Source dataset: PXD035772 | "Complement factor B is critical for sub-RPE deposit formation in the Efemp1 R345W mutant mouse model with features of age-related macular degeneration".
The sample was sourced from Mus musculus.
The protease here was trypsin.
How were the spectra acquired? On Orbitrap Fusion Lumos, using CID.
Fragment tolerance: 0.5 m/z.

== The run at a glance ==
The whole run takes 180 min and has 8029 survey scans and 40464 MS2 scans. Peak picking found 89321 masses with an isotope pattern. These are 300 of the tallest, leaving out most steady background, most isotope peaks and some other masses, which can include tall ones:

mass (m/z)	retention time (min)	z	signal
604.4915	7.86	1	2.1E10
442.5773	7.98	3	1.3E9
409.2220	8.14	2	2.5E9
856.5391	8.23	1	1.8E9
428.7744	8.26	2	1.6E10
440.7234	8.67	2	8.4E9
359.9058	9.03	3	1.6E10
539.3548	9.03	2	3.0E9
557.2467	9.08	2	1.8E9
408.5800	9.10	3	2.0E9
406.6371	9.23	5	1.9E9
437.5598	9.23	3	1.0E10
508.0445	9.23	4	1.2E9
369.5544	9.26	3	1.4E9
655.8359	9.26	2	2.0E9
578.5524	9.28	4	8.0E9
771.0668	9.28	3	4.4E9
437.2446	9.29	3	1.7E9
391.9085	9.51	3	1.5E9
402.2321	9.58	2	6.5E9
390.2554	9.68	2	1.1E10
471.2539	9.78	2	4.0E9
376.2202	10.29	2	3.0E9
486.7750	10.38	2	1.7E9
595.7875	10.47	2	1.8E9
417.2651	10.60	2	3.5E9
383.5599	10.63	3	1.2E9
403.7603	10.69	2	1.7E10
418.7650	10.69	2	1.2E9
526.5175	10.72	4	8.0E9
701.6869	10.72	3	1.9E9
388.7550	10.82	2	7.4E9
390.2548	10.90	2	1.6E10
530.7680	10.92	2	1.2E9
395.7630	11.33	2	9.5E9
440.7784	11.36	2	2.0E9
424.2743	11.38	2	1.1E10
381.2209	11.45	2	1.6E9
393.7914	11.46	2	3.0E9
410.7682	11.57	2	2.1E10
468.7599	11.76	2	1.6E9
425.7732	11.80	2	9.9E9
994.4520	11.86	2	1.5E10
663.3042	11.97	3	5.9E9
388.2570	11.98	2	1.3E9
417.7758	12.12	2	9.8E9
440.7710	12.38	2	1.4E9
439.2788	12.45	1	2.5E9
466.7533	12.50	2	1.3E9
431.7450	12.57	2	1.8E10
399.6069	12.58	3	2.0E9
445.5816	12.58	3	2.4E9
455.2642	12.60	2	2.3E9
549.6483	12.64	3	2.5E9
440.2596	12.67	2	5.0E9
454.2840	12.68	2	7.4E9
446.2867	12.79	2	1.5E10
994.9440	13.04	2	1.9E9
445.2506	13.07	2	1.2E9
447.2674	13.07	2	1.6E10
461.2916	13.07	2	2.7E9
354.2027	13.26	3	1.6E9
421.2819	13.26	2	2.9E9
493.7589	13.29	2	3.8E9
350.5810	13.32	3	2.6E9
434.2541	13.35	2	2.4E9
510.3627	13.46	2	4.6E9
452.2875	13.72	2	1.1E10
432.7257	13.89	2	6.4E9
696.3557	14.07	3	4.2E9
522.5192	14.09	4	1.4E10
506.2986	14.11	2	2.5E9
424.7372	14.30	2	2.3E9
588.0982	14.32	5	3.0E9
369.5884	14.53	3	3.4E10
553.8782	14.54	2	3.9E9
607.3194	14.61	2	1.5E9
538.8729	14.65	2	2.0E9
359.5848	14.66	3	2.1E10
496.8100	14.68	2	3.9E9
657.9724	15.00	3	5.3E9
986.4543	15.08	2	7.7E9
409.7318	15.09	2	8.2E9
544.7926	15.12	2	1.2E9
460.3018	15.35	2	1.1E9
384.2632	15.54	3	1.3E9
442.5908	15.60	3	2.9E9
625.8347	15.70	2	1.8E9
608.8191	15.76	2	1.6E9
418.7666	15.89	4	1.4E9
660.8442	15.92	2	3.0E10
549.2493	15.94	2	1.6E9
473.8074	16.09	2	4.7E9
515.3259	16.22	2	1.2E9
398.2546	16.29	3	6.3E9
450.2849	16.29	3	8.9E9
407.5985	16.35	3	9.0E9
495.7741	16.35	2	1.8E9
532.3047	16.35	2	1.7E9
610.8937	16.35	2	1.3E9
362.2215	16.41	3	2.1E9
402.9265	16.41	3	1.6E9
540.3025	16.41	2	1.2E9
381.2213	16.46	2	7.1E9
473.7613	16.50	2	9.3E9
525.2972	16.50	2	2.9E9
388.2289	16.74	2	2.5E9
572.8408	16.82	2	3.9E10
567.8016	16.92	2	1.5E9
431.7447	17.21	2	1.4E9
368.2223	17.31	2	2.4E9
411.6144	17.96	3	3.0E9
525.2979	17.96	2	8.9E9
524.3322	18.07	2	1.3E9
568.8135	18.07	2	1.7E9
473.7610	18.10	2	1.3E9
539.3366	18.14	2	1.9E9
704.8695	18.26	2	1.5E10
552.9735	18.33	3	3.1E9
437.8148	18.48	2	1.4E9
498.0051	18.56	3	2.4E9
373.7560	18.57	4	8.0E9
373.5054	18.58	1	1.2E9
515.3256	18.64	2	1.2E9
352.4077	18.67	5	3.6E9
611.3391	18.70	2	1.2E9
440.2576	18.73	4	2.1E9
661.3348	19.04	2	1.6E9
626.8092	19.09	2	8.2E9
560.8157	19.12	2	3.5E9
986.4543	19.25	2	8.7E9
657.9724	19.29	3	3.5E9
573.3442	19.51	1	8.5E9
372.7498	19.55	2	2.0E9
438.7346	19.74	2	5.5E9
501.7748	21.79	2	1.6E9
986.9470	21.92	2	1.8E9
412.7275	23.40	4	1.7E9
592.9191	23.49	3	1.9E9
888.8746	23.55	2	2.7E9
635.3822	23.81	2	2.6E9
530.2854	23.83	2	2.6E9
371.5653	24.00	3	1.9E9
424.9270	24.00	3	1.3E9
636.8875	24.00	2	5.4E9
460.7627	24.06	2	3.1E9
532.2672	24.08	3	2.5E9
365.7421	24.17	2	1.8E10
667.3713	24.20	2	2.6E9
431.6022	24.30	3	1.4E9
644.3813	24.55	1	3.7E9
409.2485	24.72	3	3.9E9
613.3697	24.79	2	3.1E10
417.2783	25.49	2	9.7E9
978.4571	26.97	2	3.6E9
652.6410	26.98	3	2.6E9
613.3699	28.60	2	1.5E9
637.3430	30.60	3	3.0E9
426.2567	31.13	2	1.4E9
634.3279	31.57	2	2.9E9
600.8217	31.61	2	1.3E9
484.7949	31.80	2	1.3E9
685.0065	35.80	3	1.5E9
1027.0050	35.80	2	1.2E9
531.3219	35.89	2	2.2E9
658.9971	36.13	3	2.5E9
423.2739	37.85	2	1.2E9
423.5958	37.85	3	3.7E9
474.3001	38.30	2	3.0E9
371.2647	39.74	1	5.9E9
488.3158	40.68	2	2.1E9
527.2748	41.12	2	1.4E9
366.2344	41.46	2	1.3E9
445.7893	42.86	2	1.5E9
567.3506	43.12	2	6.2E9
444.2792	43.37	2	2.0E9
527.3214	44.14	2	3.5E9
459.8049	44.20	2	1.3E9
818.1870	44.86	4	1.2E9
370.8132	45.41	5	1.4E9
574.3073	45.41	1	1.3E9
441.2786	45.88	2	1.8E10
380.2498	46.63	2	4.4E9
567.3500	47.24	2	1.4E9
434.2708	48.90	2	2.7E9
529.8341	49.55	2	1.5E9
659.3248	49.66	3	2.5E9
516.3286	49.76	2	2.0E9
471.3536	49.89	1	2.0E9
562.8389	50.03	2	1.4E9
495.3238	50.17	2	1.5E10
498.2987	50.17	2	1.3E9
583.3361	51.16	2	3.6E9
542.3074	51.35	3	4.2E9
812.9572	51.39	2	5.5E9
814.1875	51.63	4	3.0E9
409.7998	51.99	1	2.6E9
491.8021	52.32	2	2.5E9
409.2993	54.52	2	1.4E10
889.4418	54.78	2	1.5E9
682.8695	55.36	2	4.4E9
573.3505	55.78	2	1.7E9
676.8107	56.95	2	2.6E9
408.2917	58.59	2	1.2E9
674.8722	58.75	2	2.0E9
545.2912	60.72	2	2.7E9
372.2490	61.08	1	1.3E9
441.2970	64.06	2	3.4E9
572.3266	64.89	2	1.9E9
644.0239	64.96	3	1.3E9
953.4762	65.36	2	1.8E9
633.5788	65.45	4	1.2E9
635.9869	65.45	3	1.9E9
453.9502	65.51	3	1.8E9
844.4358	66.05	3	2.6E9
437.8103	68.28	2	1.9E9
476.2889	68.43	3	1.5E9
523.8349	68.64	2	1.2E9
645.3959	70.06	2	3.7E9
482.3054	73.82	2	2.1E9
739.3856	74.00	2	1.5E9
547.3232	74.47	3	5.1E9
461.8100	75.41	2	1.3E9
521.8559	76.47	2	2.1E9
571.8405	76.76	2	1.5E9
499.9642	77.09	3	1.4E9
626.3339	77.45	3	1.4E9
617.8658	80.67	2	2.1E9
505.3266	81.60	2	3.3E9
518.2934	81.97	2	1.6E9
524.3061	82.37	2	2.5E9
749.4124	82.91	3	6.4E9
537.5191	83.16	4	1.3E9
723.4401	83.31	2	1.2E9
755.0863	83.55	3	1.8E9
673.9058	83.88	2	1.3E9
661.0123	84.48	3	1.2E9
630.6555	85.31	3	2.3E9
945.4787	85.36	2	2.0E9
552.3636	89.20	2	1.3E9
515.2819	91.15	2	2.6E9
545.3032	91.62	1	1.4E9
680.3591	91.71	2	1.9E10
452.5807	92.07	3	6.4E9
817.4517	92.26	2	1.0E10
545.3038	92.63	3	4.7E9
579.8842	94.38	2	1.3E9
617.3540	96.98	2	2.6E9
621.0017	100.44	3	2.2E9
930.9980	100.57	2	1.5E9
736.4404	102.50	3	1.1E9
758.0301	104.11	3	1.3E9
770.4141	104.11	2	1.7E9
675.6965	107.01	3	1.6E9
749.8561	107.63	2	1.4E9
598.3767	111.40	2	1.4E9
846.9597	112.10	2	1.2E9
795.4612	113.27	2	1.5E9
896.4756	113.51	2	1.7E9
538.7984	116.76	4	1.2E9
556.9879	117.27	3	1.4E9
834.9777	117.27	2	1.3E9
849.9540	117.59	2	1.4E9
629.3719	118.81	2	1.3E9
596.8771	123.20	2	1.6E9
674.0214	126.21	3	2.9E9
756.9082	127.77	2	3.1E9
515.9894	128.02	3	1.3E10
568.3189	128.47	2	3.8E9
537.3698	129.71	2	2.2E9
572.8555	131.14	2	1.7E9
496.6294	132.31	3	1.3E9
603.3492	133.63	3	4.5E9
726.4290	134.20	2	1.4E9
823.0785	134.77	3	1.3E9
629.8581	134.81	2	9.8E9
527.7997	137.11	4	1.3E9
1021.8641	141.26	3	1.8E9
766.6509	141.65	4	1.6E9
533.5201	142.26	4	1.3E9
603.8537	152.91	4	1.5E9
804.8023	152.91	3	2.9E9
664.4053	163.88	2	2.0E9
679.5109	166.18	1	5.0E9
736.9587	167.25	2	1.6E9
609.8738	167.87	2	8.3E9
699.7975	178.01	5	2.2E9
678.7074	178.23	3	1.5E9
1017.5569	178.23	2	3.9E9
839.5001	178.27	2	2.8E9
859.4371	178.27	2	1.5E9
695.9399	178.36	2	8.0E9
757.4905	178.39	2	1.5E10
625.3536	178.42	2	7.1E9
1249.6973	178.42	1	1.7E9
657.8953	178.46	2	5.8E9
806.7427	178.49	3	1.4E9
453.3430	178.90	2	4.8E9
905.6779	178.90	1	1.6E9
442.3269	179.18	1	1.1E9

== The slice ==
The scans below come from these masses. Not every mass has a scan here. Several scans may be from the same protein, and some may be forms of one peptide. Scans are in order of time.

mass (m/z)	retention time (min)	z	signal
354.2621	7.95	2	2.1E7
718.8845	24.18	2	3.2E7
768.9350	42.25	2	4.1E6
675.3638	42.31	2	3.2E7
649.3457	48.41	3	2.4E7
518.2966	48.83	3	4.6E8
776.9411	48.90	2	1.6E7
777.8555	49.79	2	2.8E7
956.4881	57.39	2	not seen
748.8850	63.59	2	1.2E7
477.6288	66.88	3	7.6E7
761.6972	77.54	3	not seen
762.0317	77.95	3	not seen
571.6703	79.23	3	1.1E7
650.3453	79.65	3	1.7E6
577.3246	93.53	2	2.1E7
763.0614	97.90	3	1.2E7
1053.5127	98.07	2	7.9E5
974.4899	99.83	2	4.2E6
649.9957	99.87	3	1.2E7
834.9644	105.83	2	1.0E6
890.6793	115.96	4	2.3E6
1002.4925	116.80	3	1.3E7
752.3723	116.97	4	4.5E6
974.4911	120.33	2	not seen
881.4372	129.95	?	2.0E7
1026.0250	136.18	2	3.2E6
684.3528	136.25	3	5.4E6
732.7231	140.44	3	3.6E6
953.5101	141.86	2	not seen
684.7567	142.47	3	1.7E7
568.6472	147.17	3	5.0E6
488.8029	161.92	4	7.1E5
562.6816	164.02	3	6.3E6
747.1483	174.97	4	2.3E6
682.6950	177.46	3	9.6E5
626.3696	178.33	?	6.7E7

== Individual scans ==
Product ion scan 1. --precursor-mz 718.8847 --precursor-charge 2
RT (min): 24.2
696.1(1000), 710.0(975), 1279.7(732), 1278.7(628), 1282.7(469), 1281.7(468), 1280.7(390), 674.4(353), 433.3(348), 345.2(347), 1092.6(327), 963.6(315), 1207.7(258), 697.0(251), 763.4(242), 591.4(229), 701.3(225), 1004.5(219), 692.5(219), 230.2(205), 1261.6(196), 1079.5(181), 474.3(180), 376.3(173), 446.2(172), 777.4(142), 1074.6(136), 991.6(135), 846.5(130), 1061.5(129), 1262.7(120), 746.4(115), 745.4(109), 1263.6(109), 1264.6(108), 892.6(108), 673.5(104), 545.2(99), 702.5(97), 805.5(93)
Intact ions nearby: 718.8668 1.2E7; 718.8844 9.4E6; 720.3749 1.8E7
Peak assignments: y1 +K(+229.16) = 376.3 | y3 +SQ = 591.4 | y4 +T = 692.5 | y5 +A = 763.4 | y6 +E = 892.6 | y7 +A = 963.6 | y8 +E = 1092.6 | b1 +(+229.16)-D = 345.2 | b2 +E = 474.3 | b3 +A = 545.2 | b4 +E = 674.4 | b5 +A = 745.4 | b6 +T = 846.5 | b8 +SQ = 1061.5 | y5-NH3 = 746.4 | y8-H2O = 1074.6 | a2 = 446.2 | prec-H2O 2+ = 710.0
Suggested sequence: (+229.16)-DEAEATSQK(+229.16)
ID confidence: very high

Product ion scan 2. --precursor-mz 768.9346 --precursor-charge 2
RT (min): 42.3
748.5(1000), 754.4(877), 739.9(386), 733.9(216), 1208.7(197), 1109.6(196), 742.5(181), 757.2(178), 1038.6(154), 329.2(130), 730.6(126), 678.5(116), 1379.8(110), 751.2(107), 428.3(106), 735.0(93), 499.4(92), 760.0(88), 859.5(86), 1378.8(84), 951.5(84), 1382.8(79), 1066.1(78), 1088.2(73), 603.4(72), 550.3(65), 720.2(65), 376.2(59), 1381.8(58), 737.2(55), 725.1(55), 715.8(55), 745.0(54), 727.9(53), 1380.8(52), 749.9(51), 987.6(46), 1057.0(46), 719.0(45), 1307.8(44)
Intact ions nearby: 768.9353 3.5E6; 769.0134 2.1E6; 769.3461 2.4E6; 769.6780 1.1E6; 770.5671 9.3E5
Peak assignments: y1 +K(+229.16) = 376.2 | y3 +SS = 550.3 | y5 +GA = 678.5 | y8 +GSE = 951.5 | y9 +S = 1038.6 | y10 +A = 1109.6 | y11 +V = 1208.7 | b1 +(+229.16)-V = 329.2 | b2 +V = 428.3 | b3 +A = 499.4 | b6 +SGS = 730.6 | b7 +E = 859.5 | b9 +GA = 987.6 | y4-H2O = 603.4 | prec-H2O 2+ = 760.0
Suggested sequence: (+229.16)-VVASGSEGASSK(+229.16)
ID confidence: very high

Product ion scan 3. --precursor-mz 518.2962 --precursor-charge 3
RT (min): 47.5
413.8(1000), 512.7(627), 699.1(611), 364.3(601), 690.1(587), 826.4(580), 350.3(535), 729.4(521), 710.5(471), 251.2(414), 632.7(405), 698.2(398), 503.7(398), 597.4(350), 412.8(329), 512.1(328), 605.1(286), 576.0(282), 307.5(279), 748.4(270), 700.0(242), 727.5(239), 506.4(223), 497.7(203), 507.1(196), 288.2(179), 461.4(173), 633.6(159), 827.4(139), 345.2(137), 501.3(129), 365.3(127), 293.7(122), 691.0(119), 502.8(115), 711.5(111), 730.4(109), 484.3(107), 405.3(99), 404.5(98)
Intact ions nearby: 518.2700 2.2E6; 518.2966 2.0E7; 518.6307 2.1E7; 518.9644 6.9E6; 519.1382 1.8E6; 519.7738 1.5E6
Peak assignments: y6 = 729.4 | y7 +P = 826.4 | y7 2+ = 413.8 | y10 2+ +RLL = 605.1 | b1 +(+229.16)-D = 345.2 | b2 +R = 501.3 | b2 2+ = 251.2 | b4 +LL = 727.5 | b4 2+ = 364.3 | b5 2+ +P = 412.8 | b7 2+ +PT = 512.1 | b8 2+ +Q = 576.0 | b10 2+ +NN = 690.1 | b2-NH3 = 484.3 | b6 2+ or y8-H2O 2+ = 461.4 | y6 M+1 = 730.4 | y7 M+1 = 827.4
Suggested sequence: (+229.16)-DRLLPPTQNNR
ID confidence: very high

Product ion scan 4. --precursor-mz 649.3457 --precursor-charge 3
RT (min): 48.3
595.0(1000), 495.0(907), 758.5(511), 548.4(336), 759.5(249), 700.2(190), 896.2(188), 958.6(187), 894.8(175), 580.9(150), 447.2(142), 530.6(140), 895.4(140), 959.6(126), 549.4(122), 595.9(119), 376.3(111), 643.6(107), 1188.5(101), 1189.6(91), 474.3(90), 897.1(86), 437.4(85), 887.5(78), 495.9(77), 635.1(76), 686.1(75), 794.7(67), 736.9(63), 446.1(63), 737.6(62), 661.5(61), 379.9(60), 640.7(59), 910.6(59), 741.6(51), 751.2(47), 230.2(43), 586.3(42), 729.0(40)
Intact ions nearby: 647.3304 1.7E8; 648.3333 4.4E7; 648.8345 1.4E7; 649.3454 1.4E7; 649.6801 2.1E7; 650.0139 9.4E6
Peak assignments: y1 +K(+229.16) = 376.3 | y2 +A = 447.2 | y3 +T = 548.4 | y4 +I = 661.5 | y5 +P = 758.5 | y5 2+ = 379.9 | y6 +E = 887.5 | y7 +A = 958.6 | y11 2+ = 736.9 | y12 2+ +D = 794.7 | b2 +(+229.16)-ED = 474.3 | b5 2+ +RNE = 437.4 | b6 2+ +D = 495.0 | b7 2+ +A = 530.6 | b8 +E = 1188.5 | b8 2+ = 595.0 | b10 2+ +PI = 700.2 | y3 M+1 = 549.4 | y5 M+1 = 759.5 | y7 M+1 = 959.6 | b8 M+1 = 1189.6
Suggested sequence: (+229.16)-EDRNEDAEPITAK(+229.16)
ID confidence: very high

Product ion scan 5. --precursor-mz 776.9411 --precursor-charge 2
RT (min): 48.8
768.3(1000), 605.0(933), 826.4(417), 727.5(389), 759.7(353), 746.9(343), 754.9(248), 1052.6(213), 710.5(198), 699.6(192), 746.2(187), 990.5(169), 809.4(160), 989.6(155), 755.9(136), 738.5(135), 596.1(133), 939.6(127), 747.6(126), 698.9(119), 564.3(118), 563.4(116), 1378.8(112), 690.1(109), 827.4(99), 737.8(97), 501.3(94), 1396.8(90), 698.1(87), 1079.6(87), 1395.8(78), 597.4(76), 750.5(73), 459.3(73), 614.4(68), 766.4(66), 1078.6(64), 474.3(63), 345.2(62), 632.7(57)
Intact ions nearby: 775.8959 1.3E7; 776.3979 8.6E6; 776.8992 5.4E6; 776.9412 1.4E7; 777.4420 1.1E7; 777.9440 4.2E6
The same neutral mass as scan 3, at another charge. The peaks in common include that scan's b1, b2, b4, b10 2+, y7 and y10 2+.
Peak assignments: y7 = 826.4 | y8 +L = 939.6 | y9 +L = 1052.6 | y10 2+ +R = 605.0 | b1 +(+229.16)-D = 345.2 | b2 +R = 501.3 | b4 +LL = 727.5 | b10 = 1378.8 | b10 2+ = 690.1 | y7-NH3 = 809.4 | b4-NH3 = 710.5 | a4 = 699.6 | prec-H2O 2+ = 768.3 | y7 M+1 = 827.4
Suggested sequence: (+229.16)-DRLLPPTQNNR
ID confidence: very high

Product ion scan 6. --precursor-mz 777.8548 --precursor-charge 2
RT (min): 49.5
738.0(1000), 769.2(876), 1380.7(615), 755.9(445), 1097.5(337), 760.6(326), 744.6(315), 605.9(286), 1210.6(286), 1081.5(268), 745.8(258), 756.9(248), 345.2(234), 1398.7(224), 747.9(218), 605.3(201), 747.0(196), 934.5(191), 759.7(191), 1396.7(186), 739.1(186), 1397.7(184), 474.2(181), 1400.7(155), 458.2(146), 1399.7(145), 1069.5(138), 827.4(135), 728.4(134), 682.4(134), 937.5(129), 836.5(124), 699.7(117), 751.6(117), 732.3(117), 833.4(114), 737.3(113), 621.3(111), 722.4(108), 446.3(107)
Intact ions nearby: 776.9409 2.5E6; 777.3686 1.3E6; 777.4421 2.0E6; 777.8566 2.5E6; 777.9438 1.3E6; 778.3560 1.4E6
Peak assignments: y4 = 458.2 | y7 +NTC(+57.02) = 833.4 | y8 +T = 934.5 | y9 +F = 1081.5 | y10 +E = 1210.6 | y10 2+ = 605.9 | b1 +(+229.16)-D = 345.2 | b2 +E = 474.2 | b3 +F = 621.3 | b4 +T = 722.4 | b5 +N = 836.5 | b6 +T = 937.5 | b7 +C(+57.02) = 1097.5 | b10 +PAD = 1380.7 | a2 = 446.3 | a7 = 1069.5 | prec-H2O 2+ = 769.2
Suggested sequence: (+229.16)-DEFTNTC(+57.02)PADR
ID confidence: very high

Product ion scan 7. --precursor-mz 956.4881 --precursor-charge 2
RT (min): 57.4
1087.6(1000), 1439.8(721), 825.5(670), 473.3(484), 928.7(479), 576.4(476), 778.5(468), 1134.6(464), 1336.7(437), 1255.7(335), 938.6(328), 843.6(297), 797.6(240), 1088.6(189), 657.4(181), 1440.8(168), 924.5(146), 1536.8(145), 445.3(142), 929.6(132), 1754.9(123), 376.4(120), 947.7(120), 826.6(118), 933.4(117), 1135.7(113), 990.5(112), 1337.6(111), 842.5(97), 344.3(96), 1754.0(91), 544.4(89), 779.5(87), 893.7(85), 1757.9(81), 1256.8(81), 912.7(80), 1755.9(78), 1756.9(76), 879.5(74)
Peak assignments: y1 +K(+229.16) = 376.4 | y3 +AE = 576.4 | y5 +SD = 778.5 | y6 +D = 893.7 | y7 +P = 990.5 | y8 +P = 1087.6 | y8 2+ = 544.4 | y10 +PA = 1255.7 | y12 +PS = 1439.8 | b1 +(+229.16)-N = 344.3 | b2 +E = 473.3 | b4 +PS = 657.4 | b6 +PA = 825.5 | b9 +PPD = 1134.6 | b11 +SD = 1336.7 | b13 +AE = 1536.8 | a2 = 445.3 | a6 = 797.6 | prec-H2O 2+ = 947.7 | y5 M+1 = 779.5 | b6 M+1 = 826.6 | y8 M+1 = 1088.6 | b9 M+1 = 1135.7 | y10 M+1 = 1256.8 | b11 M+1 = 1337.6 | y12 M+1 = 1440.8
Suggested sequence: (+229.16)-NEPSPAPPDSDAEK(+229.16)
ID confidence: very high

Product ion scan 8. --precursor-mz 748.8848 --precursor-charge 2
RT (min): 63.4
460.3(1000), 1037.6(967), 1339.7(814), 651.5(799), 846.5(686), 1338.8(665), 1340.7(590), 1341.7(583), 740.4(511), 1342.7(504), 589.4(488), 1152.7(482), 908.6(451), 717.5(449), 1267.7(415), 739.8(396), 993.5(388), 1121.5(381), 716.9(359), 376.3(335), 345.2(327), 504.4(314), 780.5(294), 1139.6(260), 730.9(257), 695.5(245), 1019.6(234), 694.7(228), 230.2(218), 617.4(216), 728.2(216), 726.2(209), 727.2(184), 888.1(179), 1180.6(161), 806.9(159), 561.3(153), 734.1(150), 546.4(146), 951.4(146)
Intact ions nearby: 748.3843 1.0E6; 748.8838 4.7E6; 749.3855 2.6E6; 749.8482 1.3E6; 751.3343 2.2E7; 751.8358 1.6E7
Peak assignments: y1 +K(+229.16) = 376.3 | y2 +Q = 504.4 | y3 +F = 651.5 | y4 +E = 780.5 | y5 +Q = 908.6 | y6 +E = 1037.6 | y7 +D = 1152.7 | b1 +(+229.16)-D = 345.2 | b2 +D = 460.3 | b3 +E = 589.4 | b5 +QE = 846.5 | b6 +F = 993.5 | b7 +Q = 1121.5 | y6-H2O = 1019.6 | a3 = 561.3 | prec-H2O 2+ = 739.8
Suggested sequence: (+229.16)-DDEQEFQK(+229.16)
ID confidence: very high

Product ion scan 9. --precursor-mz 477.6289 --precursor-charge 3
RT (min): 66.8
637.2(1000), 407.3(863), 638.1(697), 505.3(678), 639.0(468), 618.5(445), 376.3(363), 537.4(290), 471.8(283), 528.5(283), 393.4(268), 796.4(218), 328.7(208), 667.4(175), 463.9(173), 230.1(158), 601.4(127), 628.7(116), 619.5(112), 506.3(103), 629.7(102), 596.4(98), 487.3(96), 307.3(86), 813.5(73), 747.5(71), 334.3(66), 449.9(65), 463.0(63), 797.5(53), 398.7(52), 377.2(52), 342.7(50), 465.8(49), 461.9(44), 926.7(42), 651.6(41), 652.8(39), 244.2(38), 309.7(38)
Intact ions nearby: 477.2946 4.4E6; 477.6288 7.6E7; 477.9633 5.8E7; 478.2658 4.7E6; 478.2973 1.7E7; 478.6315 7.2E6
Peak assignments: y1 +K(+229.16) = 376.3 | y2 +E = 505.3 | y3 +I = 618.5 | y3 2+ = 309.7 | y4 +E = 747.5 | b3 2+ +(+229.16)-RIN = 307.3 | b4 2+ +A = 342.7 | b5 +E = 813.5 | b5 2+ = 407.3 | b6 +I = 926.7 | b6 2+ = 463.9 | b7 2+ +E = 528.5 | y2-H2O = 487.3 | y3-NH3 = 601.4 | b3-NH3 = 596.4 | b5-NH3 = 796.4 | prec-H2O 3+ = 471.8 | y1 M+1 = 377.2 | y2 M+1 = 506.3 | y3 M+1 = 619.5 | b5-NH3 M+1 = 797.5
Suggested sequence: (+229.16)-RINAEIEK(+229.16)
ID confidence: very high

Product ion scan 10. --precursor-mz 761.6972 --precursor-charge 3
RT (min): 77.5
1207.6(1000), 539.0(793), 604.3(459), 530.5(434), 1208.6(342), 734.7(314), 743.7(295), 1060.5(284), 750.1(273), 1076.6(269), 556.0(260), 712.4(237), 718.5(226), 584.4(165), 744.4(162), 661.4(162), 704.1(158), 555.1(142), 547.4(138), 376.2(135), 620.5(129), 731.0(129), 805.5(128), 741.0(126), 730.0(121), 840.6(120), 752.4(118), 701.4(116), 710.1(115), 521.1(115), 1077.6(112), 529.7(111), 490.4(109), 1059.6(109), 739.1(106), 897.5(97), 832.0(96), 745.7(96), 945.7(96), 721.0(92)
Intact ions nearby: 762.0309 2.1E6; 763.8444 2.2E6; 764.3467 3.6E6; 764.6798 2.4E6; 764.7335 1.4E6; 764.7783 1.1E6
Peak assignments: y1 +K(+229.16) = 376.2 | y2 +N = 490.4 | y3 +G = 547.4 | y4 +N = 661.4 | y6 +SG = 805.5 | y9 +PSS = 1076.6 | y9 2+ = 539.0 | y14 2+ = 840.6 | b5 = 701.4 | b8 +EDD = 1060.5 | b9 +F = 1207.6 | b16 2+ = 897.5 | y9-NH3 = 1059.6 | b12-H2O 2+ = 731.0 | b4 or b9 2+ = 604.3 | y5 or y12-H2O 2+ = 718.5 | y9 M+1 = 1077.6 | b9 M+1 = 1208.6
Suggested sequence: (+229.16)-EGSTPEDDFPSSSGNGNK(+229.16)
ID confidence: very high

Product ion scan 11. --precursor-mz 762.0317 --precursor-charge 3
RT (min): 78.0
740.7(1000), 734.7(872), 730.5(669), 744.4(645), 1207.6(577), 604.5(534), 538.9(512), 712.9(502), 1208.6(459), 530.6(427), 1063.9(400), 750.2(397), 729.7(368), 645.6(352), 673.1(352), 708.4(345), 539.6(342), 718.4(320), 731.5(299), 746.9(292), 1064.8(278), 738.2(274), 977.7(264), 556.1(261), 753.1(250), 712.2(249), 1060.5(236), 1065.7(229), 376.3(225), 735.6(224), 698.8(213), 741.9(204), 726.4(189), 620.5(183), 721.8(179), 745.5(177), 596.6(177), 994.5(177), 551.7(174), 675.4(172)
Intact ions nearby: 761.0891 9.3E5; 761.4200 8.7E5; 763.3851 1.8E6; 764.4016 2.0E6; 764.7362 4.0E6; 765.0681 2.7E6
Peak assignments: y1 +K(+229.16) = 376.3 | y5 = 718.4 | y9 2+ = 538.9 | b8 = 1060.5 | b9 +F = 1207.6 | b9 2+ or b4 = 604.5 | b9 M+1 = 1208.6
Suggested sequence: (+229.16)-EGSTPEDDFPSSSGNGNK(+229.16) selected as M+1
ID confidence: moderate

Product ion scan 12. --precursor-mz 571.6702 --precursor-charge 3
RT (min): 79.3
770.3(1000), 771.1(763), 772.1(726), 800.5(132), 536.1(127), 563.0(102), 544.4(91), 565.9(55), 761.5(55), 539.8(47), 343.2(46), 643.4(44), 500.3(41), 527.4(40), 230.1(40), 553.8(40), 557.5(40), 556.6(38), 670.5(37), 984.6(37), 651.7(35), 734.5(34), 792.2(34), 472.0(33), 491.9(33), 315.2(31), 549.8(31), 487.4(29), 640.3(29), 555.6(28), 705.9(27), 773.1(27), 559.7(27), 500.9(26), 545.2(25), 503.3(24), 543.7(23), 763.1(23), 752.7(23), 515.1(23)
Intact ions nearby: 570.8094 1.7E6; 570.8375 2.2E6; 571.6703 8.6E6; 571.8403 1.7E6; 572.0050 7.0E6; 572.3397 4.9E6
Peak assignments: y5 = 544.4 | y6 +V = 643.4 | y12 2+ = 557.5 | b5 = 800.5 | b7 2+ +AA = 472.0 | b8 2+ +G = 500.3 | b9 2+ +A = 536.1 | b12 2+ +VGL = 670.5 | b13 2+ +A = 705.9 | b14 2+ +Q = 770.3 | y5 M+1 = 545.2
Suggested sequence: (+229.16)-TRP(+15.99)TVAAGAVGLAQR
ID confidence: low

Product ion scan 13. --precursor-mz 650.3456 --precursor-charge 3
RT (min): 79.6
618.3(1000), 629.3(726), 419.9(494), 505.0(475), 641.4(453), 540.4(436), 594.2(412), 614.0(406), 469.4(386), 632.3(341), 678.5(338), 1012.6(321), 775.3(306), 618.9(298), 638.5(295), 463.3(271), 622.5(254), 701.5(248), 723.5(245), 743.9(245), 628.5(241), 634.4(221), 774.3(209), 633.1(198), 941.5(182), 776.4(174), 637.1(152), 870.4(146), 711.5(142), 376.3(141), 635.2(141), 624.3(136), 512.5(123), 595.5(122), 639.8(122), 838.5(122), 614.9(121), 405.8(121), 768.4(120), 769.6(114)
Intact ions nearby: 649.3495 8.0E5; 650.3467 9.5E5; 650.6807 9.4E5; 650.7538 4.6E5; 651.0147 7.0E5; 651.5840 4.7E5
Peak assignments: y1 +K(+229.16) = 376.3 | y2 +S = 463.3 | y3 +M = 594.2 | y4 +E = 723.5 | y5 +M(+15.99) = 870.4 | y6 +A = 941.5 | y7 +A = 1012.6 | b4 = 701.5 | b5 +H = 838.5 | b5 2+ = 419.9 | b6 2+ +V = 469.4 | b7 2+ +A = 505.0 | b8 2+ +A = 540.4 | b9 2+ +M(+15.99) = 614.0 | b10 2+ +E = 678.5 | b11 2+ +M = 743.9
Suggested sequence: (+229.16)-IETQHVAAM(+15.99)EMSK(+229.16)
ID confidence: very high

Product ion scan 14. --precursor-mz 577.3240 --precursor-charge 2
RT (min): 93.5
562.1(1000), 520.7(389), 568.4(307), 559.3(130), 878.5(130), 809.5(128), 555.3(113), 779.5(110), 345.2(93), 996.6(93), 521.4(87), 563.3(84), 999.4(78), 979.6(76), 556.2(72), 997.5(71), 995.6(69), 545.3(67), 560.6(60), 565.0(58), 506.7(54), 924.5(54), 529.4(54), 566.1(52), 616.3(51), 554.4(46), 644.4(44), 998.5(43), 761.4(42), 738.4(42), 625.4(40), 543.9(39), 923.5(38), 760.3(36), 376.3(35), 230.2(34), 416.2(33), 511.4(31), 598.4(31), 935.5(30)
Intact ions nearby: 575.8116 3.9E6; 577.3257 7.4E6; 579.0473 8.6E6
Peak assignments: y5 = 625.4 | y6 +L = 738.4 | y7 +A = 809.5 | b1 +(+229.16)-D = 345.2 | b2 +A = 416.2 | b3 +L = 529.4 | b4 +S = 616.3 | b5 +Y = 779.5 | b6 +V = 878.5 | b7 +T = 979.6 | b3-H2O = 511.4 | b4-H2O = 598.4 | b5-H2O = 761.4 | prec-H2O 2+ = 568.4
Suggested sequence: (+229.16)-DALSYVTR
ID confidence: very high

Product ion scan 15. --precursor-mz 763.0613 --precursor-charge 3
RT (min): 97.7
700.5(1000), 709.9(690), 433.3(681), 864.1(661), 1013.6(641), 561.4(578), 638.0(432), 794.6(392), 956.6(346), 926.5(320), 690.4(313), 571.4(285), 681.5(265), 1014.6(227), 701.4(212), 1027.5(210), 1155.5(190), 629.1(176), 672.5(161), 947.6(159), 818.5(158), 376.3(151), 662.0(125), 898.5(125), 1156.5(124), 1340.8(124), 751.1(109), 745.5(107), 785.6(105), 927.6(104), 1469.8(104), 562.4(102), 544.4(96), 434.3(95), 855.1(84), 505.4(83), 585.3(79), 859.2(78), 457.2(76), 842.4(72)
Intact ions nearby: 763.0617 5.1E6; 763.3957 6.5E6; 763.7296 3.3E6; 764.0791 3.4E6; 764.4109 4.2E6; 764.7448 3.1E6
Peak assignments: y1 +K(+229.16) = 376.3 | y2 +G = 433.3 | y3 +Q = 561.4 | y4 +E = 690.4 | y5 +Q = 818.5 | y6 +E = 947.6 | y9 2+ +PTE = 638.0 | y10 2+ +S = 681.5 | y12 2+ +PE = 794.6 | y13 2+ +E = 859.2 | b3 +(+229.16)-ELV = 571.4 | b4 +E = 700.5 | b6 +PE = 926.5 | b7 +S = 1013.6 | b10 +PTE = 1340.8 | b11 +E = 1469.8 | b13 2+ +QE = 864.1 | b15 2+ +QG = 956.6 | y3-NH3 = 544.4 | y9-H2O 2+ = 629.1 | y12-H2O 2+ = 785.6 | b10-H2O 2+ = 662.0 | b13-H2O 2+ = 855.1 | a6 = 898.5 | y2 M+1 = 434.3 | y3 M+1 = 562.4 | b4 M+1 = 701.4 | b6 M+1 = 927.6 | b7 M+1 = 1014.6
Suggested sequence: (+229.16)-ELVEPESPTEEQEQGK(+229.16)
ID confidence: very high

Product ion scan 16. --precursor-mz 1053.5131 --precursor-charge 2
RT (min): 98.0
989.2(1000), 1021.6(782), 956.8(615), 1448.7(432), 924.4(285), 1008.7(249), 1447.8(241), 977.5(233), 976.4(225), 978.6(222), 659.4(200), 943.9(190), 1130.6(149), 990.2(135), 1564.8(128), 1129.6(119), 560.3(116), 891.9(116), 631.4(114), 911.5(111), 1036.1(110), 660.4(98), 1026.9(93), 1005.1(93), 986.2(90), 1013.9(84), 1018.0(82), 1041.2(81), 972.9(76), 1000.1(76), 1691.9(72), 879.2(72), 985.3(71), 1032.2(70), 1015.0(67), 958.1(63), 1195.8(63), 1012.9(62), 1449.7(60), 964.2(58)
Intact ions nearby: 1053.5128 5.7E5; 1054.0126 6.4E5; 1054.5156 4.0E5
Peak assignments: y9 = 977.5 | y13 = 1447.8 | b4 = 560.3 | b5 +V = 659.4 | b9 = 1129.6 | a5 = 631.4 | b5 M+1 = 660.4
Suggested sequence: (+229.16)-GESGVPEEDTGLYPSSPR
ID confidence: low

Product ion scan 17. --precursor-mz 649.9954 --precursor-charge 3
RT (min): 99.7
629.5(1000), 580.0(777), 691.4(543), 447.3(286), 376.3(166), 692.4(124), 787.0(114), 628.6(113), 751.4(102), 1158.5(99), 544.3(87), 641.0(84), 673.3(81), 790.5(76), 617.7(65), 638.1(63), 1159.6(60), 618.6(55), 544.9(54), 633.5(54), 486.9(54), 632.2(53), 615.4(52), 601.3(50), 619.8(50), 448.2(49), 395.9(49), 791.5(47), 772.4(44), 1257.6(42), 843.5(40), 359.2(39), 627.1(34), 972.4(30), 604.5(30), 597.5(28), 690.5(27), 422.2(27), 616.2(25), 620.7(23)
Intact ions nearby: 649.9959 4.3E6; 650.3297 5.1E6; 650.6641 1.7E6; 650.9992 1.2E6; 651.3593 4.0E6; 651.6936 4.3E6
Peak assignments: y1 +K(+229.16) = 376.3 | y2 +A = 447.3 | y4 +N(+0.98)E = 691.4 | y5 +V = 790.5 | y5 2+ = 395.9 | b4 = 673.3 | b7 +GLE = 972.4 | b7 2+ = 486.9 | b9 +DA = 1158.5 | b9 2+ = 580.0 | b10 +V = 1257.6 | b10 2+ = 629.5 | b12 2+ +N(+0.98)E = 751.4 | b13 2+ +A = 787.0 | y5-H2O = 772.4 | b8 2+ or y8-H2O 2+ = 544.3 | y2 M+1 = 448.2 | y4 M+1 = 692.4 | y5 M+1 = 791.5 | b9 M+1 = 1159.6
Suggested sequence: (+229.16)-EPC(+57.02)GGLEDAVN(+0.98)EAK(+229.16)
ID confidence: high

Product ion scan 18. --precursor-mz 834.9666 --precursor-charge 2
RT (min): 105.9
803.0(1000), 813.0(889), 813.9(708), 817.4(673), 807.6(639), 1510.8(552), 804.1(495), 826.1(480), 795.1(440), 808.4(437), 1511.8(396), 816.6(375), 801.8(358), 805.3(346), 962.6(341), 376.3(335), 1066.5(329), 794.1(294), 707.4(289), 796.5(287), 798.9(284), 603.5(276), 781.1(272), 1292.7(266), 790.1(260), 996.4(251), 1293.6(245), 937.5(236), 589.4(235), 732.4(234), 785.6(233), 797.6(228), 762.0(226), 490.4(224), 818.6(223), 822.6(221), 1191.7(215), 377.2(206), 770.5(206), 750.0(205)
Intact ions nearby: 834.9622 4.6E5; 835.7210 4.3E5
Peak assignments: y1 +K(+229.16) = 376.3 | y2 +N = 490.4 | y3 +L = 603.5 | y4 +E = 732.4 | y6 +TE = 962.6 | y8 +TQ = 1191.7 | y9 +T = 1292.7 | b1 +(+229.16)-F = 377.2 | b4 +TTQ = 707.4 | b6 +TE = 937.5 | b7 +E = 1066.5 | prec-H2O 2+ = 826.1
Suggested sequence: (+229.16)-FTTQTEELNK(+229.16)
ID confidence: very high

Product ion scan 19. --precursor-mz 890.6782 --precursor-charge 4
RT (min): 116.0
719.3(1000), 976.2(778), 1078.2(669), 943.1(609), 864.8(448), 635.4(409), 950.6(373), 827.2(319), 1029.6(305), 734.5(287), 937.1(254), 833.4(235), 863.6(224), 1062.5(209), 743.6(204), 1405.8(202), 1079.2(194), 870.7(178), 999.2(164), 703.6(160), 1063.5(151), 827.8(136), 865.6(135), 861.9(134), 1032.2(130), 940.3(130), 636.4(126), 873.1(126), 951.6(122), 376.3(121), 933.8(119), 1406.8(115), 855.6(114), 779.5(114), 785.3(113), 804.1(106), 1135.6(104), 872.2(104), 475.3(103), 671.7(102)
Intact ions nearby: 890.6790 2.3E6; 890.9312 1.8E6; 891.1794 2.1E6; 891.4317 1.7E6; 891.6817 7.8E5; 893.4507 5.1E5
Peak assignments: y1 +K(+229.16) = 376.3 | y2 +V = 475.3 | y3 +C(+57.02) = 635.4 | y4 +V = 734.5 | y5 +E = 863.6 | y6 +S = 950.6 | y11 = 1405.8 | y11 2+ = 703.6 | y20 3+ = 873.1 | b11 2+ = 743.6 | b13 2+ +PC(+57.02) = 872.2 | b14 2+ +H = 940.3 | b16 2+ +C(+57.02)D = 1078.2 | b16 3+ = 719.3 | b18 3+ +PT = 785.3 | b19 3+ +G = 804.1 | b20 3+ +S = 833.4 | b23 3+ +LSE = 943.1 | b24 3+ +V = 976.2 | b26 3+ +C(+57.02)V = 1062.5 | y3 M+1 = 636.4 | y6 M+1 = 951.6 | y11 M+1 = 1406.8
Suggested sequence: (+229.16)-GVSPNYPRPC(+57.02)QPC(+57.02)HC(+57.02)DPTGSLSEVC(+57.02)VK(+229.16)
ID confidence: very high

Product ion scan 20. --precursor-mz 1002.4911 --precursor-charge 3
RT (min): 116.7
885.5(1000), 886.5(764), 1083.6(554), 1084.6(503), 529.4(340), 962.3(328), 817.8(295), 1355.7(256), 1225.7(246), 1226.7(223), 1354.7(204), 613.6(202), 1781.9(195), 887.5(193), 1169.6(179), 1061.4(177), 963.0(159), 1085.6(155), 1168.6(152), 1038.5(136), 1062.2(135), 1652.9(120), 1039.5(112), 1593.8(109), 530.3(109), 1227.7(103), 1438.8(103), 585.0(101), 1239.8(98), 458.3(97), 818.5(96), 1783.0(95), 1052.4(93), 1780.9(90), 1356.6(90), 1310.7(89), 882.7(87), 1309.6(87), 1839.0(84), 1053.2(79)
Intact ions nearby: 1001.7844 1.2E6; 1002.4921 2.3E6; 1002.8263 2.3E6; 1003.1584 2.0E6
Peak assignments: y9 = 885.5 | y12 +PGE = 1168.6 | y12 2+ = 585.0 | y13 +G = 1225.7 | y13 2+ = 613.6 | y14 +E = 1354.7 | y20 2+ = 962.3 | b2 +(+229.16)-EV = 458.3 | b3 +A = 529.4 | b9 = 1083.6 | b11 +PE = 1309.6 | b16 = 1780.9 | b20 2+ = 1061.4 | b3 M+1 = 530.3 | y13 M+1 = 1226.7 | b11 M+1 = 1310.7
Suggested sequence: (+229.16)-EVAPGSQGQPEGATIEGPGEPGAADLEGR
ID confidence: high

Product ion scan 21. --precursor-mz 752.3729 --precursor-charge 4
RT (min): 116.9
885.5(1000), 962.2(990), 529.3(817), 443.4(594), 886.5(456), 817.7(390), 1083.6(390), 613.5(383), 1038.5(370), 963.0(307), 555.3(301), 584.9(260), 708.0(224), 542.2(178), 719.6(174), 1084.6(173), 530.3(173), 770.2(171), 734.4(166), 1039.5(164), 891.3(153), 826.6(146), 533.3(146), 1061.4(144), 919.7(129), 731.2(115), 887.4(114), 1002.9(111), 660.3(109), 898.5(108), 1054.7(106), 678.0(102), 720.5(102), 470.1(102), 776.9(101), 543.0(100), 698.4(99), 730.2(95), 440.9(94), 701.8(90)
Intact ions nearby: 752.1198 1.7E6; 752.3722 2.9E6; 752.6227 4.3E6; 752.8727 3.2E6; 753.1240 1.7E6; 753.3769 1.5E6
Peak assignments: y6 = 660.3 | y7 +A = 731.2 | y9 +PG = 885.5 | y9 2+ = 443.4 | y12 2+ +PGE = 584.9 | y13 2+ +G = 613.5 | y14 2+ +E = 678.0 | y15 2+ +I = 734.4 | y20 2+ = 962.2 | y22 2+ +GQ = 1054.7 | b3 +(+229.16)-EVA = 529.3 | b7 = 898.5 | b9 +GQ = 1083.6 | b15 2+ = 826.6 | b16 2+ +E = 891.3 | b17 2+ +G = 919.7 | b20 2+ +PGE = 1061.4 | b15-H2O 2+ = 817.7 | b3 M+1 = 530.3 | y9 M+1 = 886.5 | b9 M+1 = 1084.6
Suggested sequence: (+229.16)-EVAPGSQGQPEGATIEGPGEPGAADLEGR selected as M+1
ID confidence: high

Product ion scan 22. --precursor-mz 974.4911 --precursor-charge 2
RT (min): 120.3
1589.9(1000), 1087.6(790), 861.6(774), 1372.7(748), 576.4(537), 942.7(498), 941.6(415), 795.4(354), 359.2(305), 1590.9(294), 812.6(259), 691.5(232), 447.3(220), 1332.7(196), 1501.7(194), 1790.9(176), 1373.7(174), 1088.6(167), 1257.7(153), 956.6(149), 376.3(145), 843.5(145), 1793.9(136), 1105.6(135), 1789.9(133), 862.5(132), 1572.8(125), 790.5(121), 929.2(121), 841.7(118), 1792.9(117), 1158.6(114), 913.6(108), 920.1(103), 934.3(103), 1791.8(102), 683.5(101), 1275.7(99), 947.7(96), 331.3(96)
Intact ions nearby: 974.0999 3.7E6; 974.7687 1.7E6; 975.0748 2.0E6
The same neutral mass as scan 17, in a different charge state, but 21 min later. Shared peaks include scan 17's b9, b10, y1, y2, y4 and y5.
Peak assignments: y1 +K(+229.16) = 376.3 | y2 +A = 447.3 | y3 +E = 576.4 | y4 +N(+0.98) = 691.5 | y5 +V = 790.5 | y6 +A = 861.6 | y8 +ED = 1105.6 | y10 +GL = 1275.7 | y11 +G = 1332.7 | y13 +PC(+57.02) = 1589.9 | y13 2+ = 795.4 | b1 +(+229.16)-E = 359.2 | b6 = 843.5 | b8 +ED = 1087.6 | b9 +A = 1158.6 | b10 +V = 1257.7 | b11 +N(+0.98) = 1372.7 | b12 +E = 1501.7 | a1 = 331.3 | b13 or y13-NH3 = 1572.8 | y6 M+1 = 862.5 | b11 M+1 = 1373.7 | y13 M+1 = 1590.9
Suggested sequence: (+229.16)-EPC(+57.02)GGLEDAVN(+0.98)EAK(+229.16)
ID confidence: very high

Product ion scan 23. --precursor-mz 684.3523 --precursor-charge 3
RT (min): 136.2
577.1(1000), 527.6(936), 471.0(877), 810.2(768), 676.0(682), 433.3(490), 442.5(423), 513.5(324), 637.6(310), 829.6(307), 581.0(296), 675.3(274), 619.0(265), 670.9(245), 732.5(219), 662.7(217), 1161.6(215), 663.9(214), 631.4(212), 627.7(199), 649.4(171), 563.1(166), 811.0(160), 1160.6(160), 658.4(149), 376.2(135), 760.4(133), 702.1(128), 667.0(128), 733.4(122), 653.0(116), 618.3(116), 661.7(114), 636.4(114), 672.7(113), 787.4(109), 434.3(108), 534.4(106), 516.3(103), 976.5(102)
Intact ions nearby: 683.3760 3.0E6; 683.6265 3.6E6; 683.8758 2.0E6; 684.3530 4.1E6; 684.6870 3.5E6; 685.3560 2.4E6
Peak assignments: y1 +K(+229.16) = 376.2 | y2 +G = 433.3 | y3 +T = 534.4 | y4 +D = 649.4 | b4 = 658.4 | b5 +E = 787.4 | b8 +DEE = 1160.6 | b8 2+ = 581.0 | b9 2+ +L = 637.6 | b10 2+ +E = 702.1 | y4-H2O = 631.4 | y5-H2O = 760.4 | b13-H2O 2+ = 829.6 | b7 2+ or y3-H2O = 516.3 | b12 2+ or y12 2+ = 810.2 | y2 M+1 = 434.3
Suggested sequence: (+229.16)-SDLIEDEELEDTGK(+229.16)
ID confidence: very high

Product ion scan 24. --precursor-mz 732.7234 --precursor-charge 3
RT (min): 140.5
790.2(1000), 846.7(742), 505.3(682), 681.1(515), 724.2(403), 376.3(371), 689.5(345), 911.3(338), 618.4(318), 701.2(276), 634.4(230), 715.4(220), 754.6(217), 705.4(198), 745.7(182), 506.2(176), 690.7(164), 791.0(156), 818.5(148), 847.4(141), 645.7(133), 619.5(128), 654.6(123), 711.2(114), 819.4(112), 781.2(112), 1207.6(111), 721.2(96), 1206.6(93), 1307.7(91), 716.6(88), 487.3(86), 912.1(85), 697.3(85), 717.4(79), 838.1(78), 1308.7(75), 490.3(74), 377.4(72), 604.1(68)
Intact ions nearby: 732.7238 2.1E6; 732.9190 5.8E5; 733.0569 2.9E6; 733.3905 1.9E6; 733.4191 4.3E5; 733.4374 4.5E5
Peak assignments: y1 +K(+229.16) = 376.3 | y2 +E = 505.3 | y3 +I = 618.4 | y4 +A = 689.5 | y5 +E = 818.5 | y12 2+ = 724.2 | b2 +(+229.16)-LF = 490.3 | b10 = 1206.6 | b10 2+ = 604.1 | b11 +T = 1307.7 | b11 2+ = 654.6 | b13 2+ +AE = 754.6 | b14 2+ +A = 790.2 | b15 2+ +I = 846.7 | b16 2+ +E = 911.3 | y12-H2O 2+ = 715.4 | b12-H2O 2+ = 681.1 | b14-H2O 2+ = 781.2 | y1 M+1 = 377.4 | y2 M+1 = 506.2 | y3 M+1 = 619.5 | y4 M+1 = 690.7 | b11 M+1 = 1308.7
Suggested sequence: (+229.16)-LFSDGNSQGATAEAIEK(+229.16)
ID confidence: very high

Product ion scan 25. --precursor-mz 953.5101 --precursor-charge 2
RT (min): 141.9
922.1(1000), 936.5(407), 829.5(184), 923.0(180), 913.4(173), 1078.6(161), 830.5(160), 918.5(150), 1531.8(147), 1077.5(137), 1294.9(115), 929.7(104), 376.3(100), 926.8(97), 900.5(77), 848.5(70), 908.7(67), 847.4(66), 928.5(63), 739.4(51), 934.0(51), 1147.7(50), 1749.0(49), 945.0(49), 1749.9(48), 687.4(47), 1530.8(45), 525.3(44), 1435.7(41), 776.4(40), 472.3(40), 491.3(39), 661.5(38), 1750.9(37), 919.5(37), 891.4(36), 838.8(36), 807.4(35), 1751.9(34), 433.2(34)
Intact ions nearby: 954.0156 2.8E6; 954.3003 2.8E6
Peak assignments: y1 +K(+229.16) = 376.3 | y2 +D = 491.3 | y4 +GI = 661.5 | y6 +PA = 829.5 | b2 +(+229.16)-EL = 472.3 | b5 +C(+57.02)QS = 847.4 | b7 +VM = 1077.5 | b6-H2O = 928.5 | b6-NH3 = 929.7 | a6 = 918.5
Suggested sequence: (+229.16)-ELC(+57.02)QSVMPAGIDK(+229.16)
ID confidence: very high

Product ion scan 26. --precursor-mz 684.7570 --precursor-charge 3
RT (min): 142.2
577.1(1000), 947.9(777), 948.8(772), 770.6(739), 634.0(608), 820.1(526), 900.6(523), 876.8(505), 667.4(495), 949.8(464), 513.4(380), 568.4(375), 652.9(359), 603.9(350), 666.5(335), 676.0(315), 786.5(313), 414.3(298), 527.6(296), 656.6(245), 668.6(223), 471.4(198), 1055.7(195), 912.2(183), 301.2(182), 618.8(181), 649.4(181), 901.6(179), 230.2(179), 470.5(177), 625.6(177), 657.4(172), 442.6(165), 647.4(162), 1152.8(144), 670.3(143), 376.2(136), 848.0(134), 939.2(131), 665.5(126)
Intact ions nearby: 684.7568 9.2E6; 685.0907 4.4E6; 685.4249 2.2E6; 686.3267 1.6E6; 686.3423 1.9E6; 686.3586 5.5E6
Peak assignments: y1 +K(+229.16) = 376.2 | y7 = 1055.7 | y8 +P = 1152.8 | y8 2+ = 577.1 | y9 2+ +N = 634.0 | y12 2+ +GSE = 770.6 | y13 2+ +V = 820.1 | y14 2+ +L = 876.8 | b1 +(+229.16)-A = 301.2 | b2 +L = 414.3 | b3 +V = 513.4 | b6 +GSE = 786.5 | b7 +N = 900.6 | b7 M+1 = 901.6
Suggested sequence: (+229.16)-ALVGSENPPLTVIRK(+229.16)
ID confidence: very high

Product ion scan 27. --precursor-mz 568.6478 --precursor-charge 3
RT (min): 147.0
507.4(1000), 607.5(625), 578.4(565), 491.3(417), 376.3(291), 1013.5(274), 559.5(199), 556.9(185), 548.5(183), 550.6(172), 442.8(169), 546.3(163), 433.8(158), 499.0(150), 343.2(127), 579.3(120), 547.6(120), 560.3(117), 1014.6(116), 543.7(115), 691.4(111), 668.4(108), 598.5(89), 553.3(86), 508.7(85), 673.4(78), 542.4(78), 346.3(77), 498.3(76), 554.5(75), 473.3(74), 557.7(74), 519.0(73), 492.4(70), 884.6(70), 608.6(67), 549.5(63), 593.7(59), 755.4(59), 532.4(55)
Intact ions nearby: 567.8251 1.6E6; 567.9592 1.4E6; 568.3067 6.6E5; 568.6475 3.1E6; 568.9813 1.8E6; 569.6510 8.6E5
Peak assignments: y1 +K(+229.16) = 376.3 | y2 +D = 491.3 | y3 +S = 578.4 | y4 +L = 691.4 | y4 2+ = 346.3 | y7 2+ +SEE = 519.0 | b1 +(+229.16)-L = 343.2 | b4 +PPM = 668.4 | b5 +S = 755.4 | b6 +E = 884.6 | b6 2+ = 442.8 | b7 +E = 1013.5 | b7 2+ = 507.4 | b9 2+ +LS = 607.5 | y2-H2O = 473.3 | y4-H2O = 673.4 | b6-H2O 2+ = 433.8 | b7-H2O 2+ = 498.3 | b9-H2O 2+ = 598.5 | y2 M+1 = 492.4 | y3 M+1 = 579.3 | b7 M+1 = 1014.6
Suggested sequence: (+229.16)-LPPMSEELSDK(+229.16)
ID confidence: very high

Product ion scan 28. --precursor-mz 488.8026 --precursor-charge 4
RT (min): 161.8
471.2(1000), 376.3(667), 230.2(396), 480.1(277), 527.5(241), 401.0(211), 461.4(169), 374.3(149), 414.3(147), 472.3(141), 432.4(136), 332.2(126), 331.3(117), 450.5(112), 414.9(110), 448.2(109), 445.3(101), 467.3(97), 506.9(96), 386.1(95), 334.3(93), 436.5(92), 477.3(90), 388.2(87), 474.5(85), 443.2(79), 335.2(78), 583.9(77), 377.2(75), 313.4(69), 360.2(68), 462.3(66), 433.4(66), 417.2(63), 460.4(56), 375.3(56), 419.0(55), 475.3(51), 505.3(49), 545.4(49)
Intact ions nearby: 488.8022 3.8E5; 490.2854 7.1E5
Peak assignments: y1 +K(+229.16) = 376.3 | y8 2+ = 527.5 | y9 2+ +L = 583.9 | b6 2+ = 450.5 | b7 2+ +L = 506.9 | y7 2+ or y2-H2O = 471.2 | y1 M+1 = 377.2
Suggested sequence: K(+229.16)GLEELLIGGSHLK(+229.16)
ID confidence: high

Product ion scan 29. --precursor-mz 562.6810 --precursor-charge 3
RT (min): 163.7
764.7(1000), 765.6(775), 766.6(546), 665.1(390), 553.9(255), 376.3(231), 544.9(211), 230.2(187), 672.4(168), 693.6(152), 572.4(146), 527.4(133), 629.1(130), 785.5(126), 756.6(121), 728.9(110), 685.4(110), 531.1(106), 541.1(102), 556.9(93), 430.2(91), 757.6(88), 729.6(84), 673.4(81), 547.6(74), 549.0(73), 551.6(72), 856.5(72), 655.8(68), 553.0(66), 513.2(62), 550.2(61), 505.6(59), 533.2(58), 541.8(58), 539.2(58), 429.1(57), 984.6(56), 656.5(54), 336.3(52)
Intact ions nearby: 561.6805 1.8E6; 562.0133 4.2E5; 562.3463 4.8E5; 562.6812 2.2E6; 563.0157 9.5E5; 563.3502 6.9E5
Peak assignments: y1 +K(+229.16) = 376.3 | y9 2+ = 629.1 | y10 2+ +E = 693.6 | b2 +(+229.16)-AE = 430.2 | b4 +EL = 672.4 | b5 +L = 785.5 | b6 +A = 856.5 | b6 2+ = 429.1 | b7 +Q = 984.6 | b10 2+ +LGR = 655.8 | y3-NH3 = 572.4 | y4-NH3 = 685.4 | prec-H2O 3+ = 556.9 | b4 M+1 = 673.4
Suggested sequence: (+229.16)-AEELLAQLGRK(+229.16)
ID confidence: very high

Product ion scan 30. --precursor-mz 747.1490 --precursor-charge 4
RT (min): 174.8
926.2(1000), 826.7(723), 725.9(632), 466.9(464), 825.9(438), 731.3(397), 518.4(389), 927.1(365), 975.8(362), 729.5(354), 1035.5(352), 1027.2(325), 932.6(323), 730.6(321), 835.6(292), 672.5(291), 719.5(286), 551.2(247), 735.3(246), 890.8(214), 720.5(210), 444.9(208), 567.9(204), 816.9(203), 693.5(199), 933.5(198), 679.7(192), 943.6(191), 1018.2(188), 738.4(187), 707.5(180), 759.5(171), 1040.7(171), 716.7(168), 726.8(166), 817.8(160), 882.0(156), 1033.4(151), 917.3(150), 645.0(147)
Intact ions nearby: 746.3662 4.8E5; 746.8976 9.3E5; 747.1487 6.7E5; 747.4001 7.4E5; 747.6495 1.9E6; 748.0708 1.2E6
Peak assignments: y6 = 738.4 | y7 +P = 835.6 | y8 +P = 932.6 | y8 2+ = 466.9 | y16 2+ = 825.9 | y16 3+ = 551.2 | y17 2+ +E = 890.8 | y18 2+ +A = 926.2 | y19 2+ +V = 975.8 | b4 = 672.5 | b5 +S = 759.5 | b7 +M(+15.99)E = 1035.5 | b18 2+ = 1027.2 | b18-H2O 2+ = 1018.2 | y8 M+1 = 933.5
Suggested sequence: (+229.16)-ISEISM(+15.99)EVAEPGHVLAGSPPAHLIER selected as M+1
ID confidence: high

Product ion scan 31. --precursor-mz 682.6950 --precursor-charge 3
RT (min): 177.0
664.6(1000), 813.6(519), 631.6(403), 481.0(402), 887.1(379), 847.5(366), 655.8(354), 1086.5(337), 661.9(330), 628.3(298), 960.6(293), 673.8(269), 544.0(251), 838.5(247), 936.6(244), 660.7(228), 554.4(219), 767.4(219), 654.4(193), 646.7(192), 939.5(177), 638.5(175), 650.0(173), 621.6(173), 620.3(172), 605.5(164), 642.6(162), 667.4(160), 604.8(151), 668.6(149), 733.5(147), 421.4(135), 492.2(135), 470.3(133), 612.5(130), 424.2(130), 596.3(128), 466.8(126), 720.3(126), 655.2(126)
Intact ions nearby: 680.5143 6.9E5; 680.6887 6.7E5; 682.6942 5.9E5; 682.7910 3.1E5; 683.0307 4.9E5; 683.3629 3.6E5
Peak assignments: y3 +M(+15.99)VR = 421.4 | y4 +A = 492.2 | y5 +Q = 620.3 | y6 +M(+15.99) = 767.4 | y7 +A = 838.5 | y8 +T = 939.5 | y8 2+ = 470.3 | y9 +F = 1086.5 | y9 2+ = 544.0 | b4 = 733.5 | b5 +N = 847.5 | b6 +I = 960.6 | b6 2+ = 481.0 | b7 2+ +F = 554.4 | b12 2+ = 813.6 | b13 2+ +M(+15.99) = 887.1 | b14 2+ +V = 936.6 | b9-H2O 2+ = 631.6
Suggested sequence: (+229.16)-LVYQNIFTAM(+15.99)QAM(+15.99)VR
ID confidence: very high

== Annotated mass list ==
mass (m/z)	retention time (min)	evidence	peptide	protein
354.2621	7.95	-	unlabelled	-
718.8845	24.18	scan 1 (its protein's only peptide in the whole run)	(+229.16)-DEAEATSQK(+229.16)	Xrcc1 (rests on one peptide)
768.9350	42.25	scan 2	(+229.16)-VVASGSEGASSK(+229.16)	Tacc2
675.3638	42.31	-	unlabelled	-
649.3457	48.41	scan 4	(+229.16)-EDRNEDAEPITAK(+229.16)	Enah
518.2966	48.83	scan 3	(+229.16)-DRLLPPTQNNR	Col6a1
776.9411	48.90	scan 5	(+229.16)-DRLLPPTQNNR	Col6a1
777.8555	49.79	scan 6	(+229.16)-DEFTNTC(+57.02)PADR	Clic6
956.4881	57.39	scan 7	(+229.16)-NEPSPAPPDSDAEK(+229.16)	Smg8
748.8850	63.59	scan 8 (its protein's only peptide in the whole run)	(+229.16)-DDEQEFQK(+229.16)	Gbp3 (rests on one peptide)
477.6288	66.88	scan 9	(+229.16)-RINAEIEK(+229.16)	Gna11
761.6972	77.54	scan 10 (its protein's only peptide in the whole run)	(+229.16)-EGSTPEDDFPSSSGNGNK(+229.16)	Wtap (rests on one peptide)
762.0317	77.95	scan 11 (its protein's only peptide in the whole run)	(+229.16)-EGSTPEDDFPSSSGNGNK(+229.16) selected as M+1 (uncertain)	Wtap, if the peptide is right (rests on one peptide)
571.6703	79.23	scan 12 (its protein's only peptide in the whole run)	(+229.16)-TRP(+15.99)TVAAGAVGLAQR (only a guess)	Acadm, if the peptide is right (rests on one peptide)
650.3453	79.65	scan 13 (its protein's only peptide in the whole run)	(+229.16)-IETQHVAAM(+15.99)EMSK(+229.16)	Hkdc1 (rests on one peptide)
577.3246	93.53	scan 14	(+229.16)-DALSYVTR	Col6a1
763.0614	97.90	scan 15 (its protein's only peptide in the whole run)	(+229.16)-ELVEPESPTEEQEQGK(+229.16)	Smtnl1 (rests on one peptide)
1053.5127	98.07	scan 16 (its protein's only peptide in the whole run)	(+229.16)-GESGVPEEDTGLYPSSPR (uncertain)	Lysmd1, if the peptide is right (rests on one peptide)
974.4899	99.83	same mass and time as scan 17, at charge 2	(+229.16)-EPC(+57.02)GGLEDAVN(+0.98)EAK(+229.16)	Col6a1
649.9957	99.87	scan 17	(+229.16)-EPC(+57.02)GGLEDAVN(+0.98)EAK(+229.16)	Col6a1
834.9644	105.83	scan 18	(+229.16)-FTTQTEELNK(+229.16)	Krt33b (or a close relative)
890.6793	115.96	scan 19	(+229.16)-GVSPNYPRPC(+57.02)QPC(+57.02)HC(+57.02)DPTGSLSEVC(+57.02)VK(+229.16)	Lama2
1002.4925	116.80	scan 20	(+229.16)-EVAPGSQGQPEGATIEGPGEPGAADLEGR	Clic6
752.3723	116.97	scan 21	(+229.16)-EVAPGSQGQPEGATIEGPGEPGAADLEGR selected as M+1	Clic6
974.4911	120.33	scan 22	(+229.16)-EPC(+57.02)GGLEDAVN(+0.98)EAK(+229.16)	Col6a1
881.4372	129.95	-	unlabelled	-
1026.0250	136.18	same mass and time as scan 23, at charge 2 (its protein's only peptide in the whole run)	(+229.16)-SDLIEDEELEDTGK(+229.16)	Usp10 (rests on one peptide)
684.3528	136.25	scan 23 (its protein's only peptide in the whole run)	(+229.16)-SDLIEDEELEDTGK(+229.16)	Usp10 (rests on one peptide)
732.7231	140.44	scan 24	(+229.16)-LFSDGNSQGATAEAIEK(+229.16)	Col6a1
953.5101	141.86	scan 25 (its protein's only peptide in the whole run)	(+229.16)-ELC(+57.02)QSVMPAGIDK(+229.16)	Nup205 (rests on one peptide)
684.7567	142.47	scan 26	(+229.16)-ALVGSENPPLTVIRK(+229.16)	Iqgap2
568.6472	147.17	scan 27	(+229.16)-LPPMSEELSDK(+229.16)	Lama2
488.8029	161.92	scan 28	K(+229.16)GLEELLIGGSHLK(+229.16)	Col6a1
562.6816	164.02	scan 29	(+229.16)-AEELLAQLGRK(+229.16)	Myh14
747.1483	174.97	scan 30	(+229.16)-ISEISM(+15.99)EVAEPGHVLAGSPPAHLIER selected as M+1	Lama2
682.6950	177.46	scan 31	(+229.16)-LVYQNIFTAM(+15.99)QAM(+15.99)VR	Gna11
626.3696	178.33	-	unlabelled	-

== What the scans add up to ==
- Scans 3, 5, 14, 17, 22, 24 and 28: 5 peptides of Collagen alpha-1(VI) chain (Col6a1, Q04857). These scans cover residues 134-147, 166-179, 711-721, 915-922 and 938-954 of its 1025 residues.
- Scans 6, 20 and 21: 2 peptides of Chloride intracellular channel protein 6 (Clic6, Q8BHB9). These scans cover residues 9-37 and 572-582 of its 596 residues.
- Scans 9 and 31: 2 peptides of Guanine nucleotide-binding protein subunit alpha-11 (Gna11, P21278). These scans cover residues 20-27 and 78-92 of its 359 residues.
- Scans 19, 27 and 30: 3 peptides of Laminin subunit alpha-2 (Lama2, Q60675). These scans cover residues 398-424, 1350-1375 and 1859-1869 of its 3118 residues.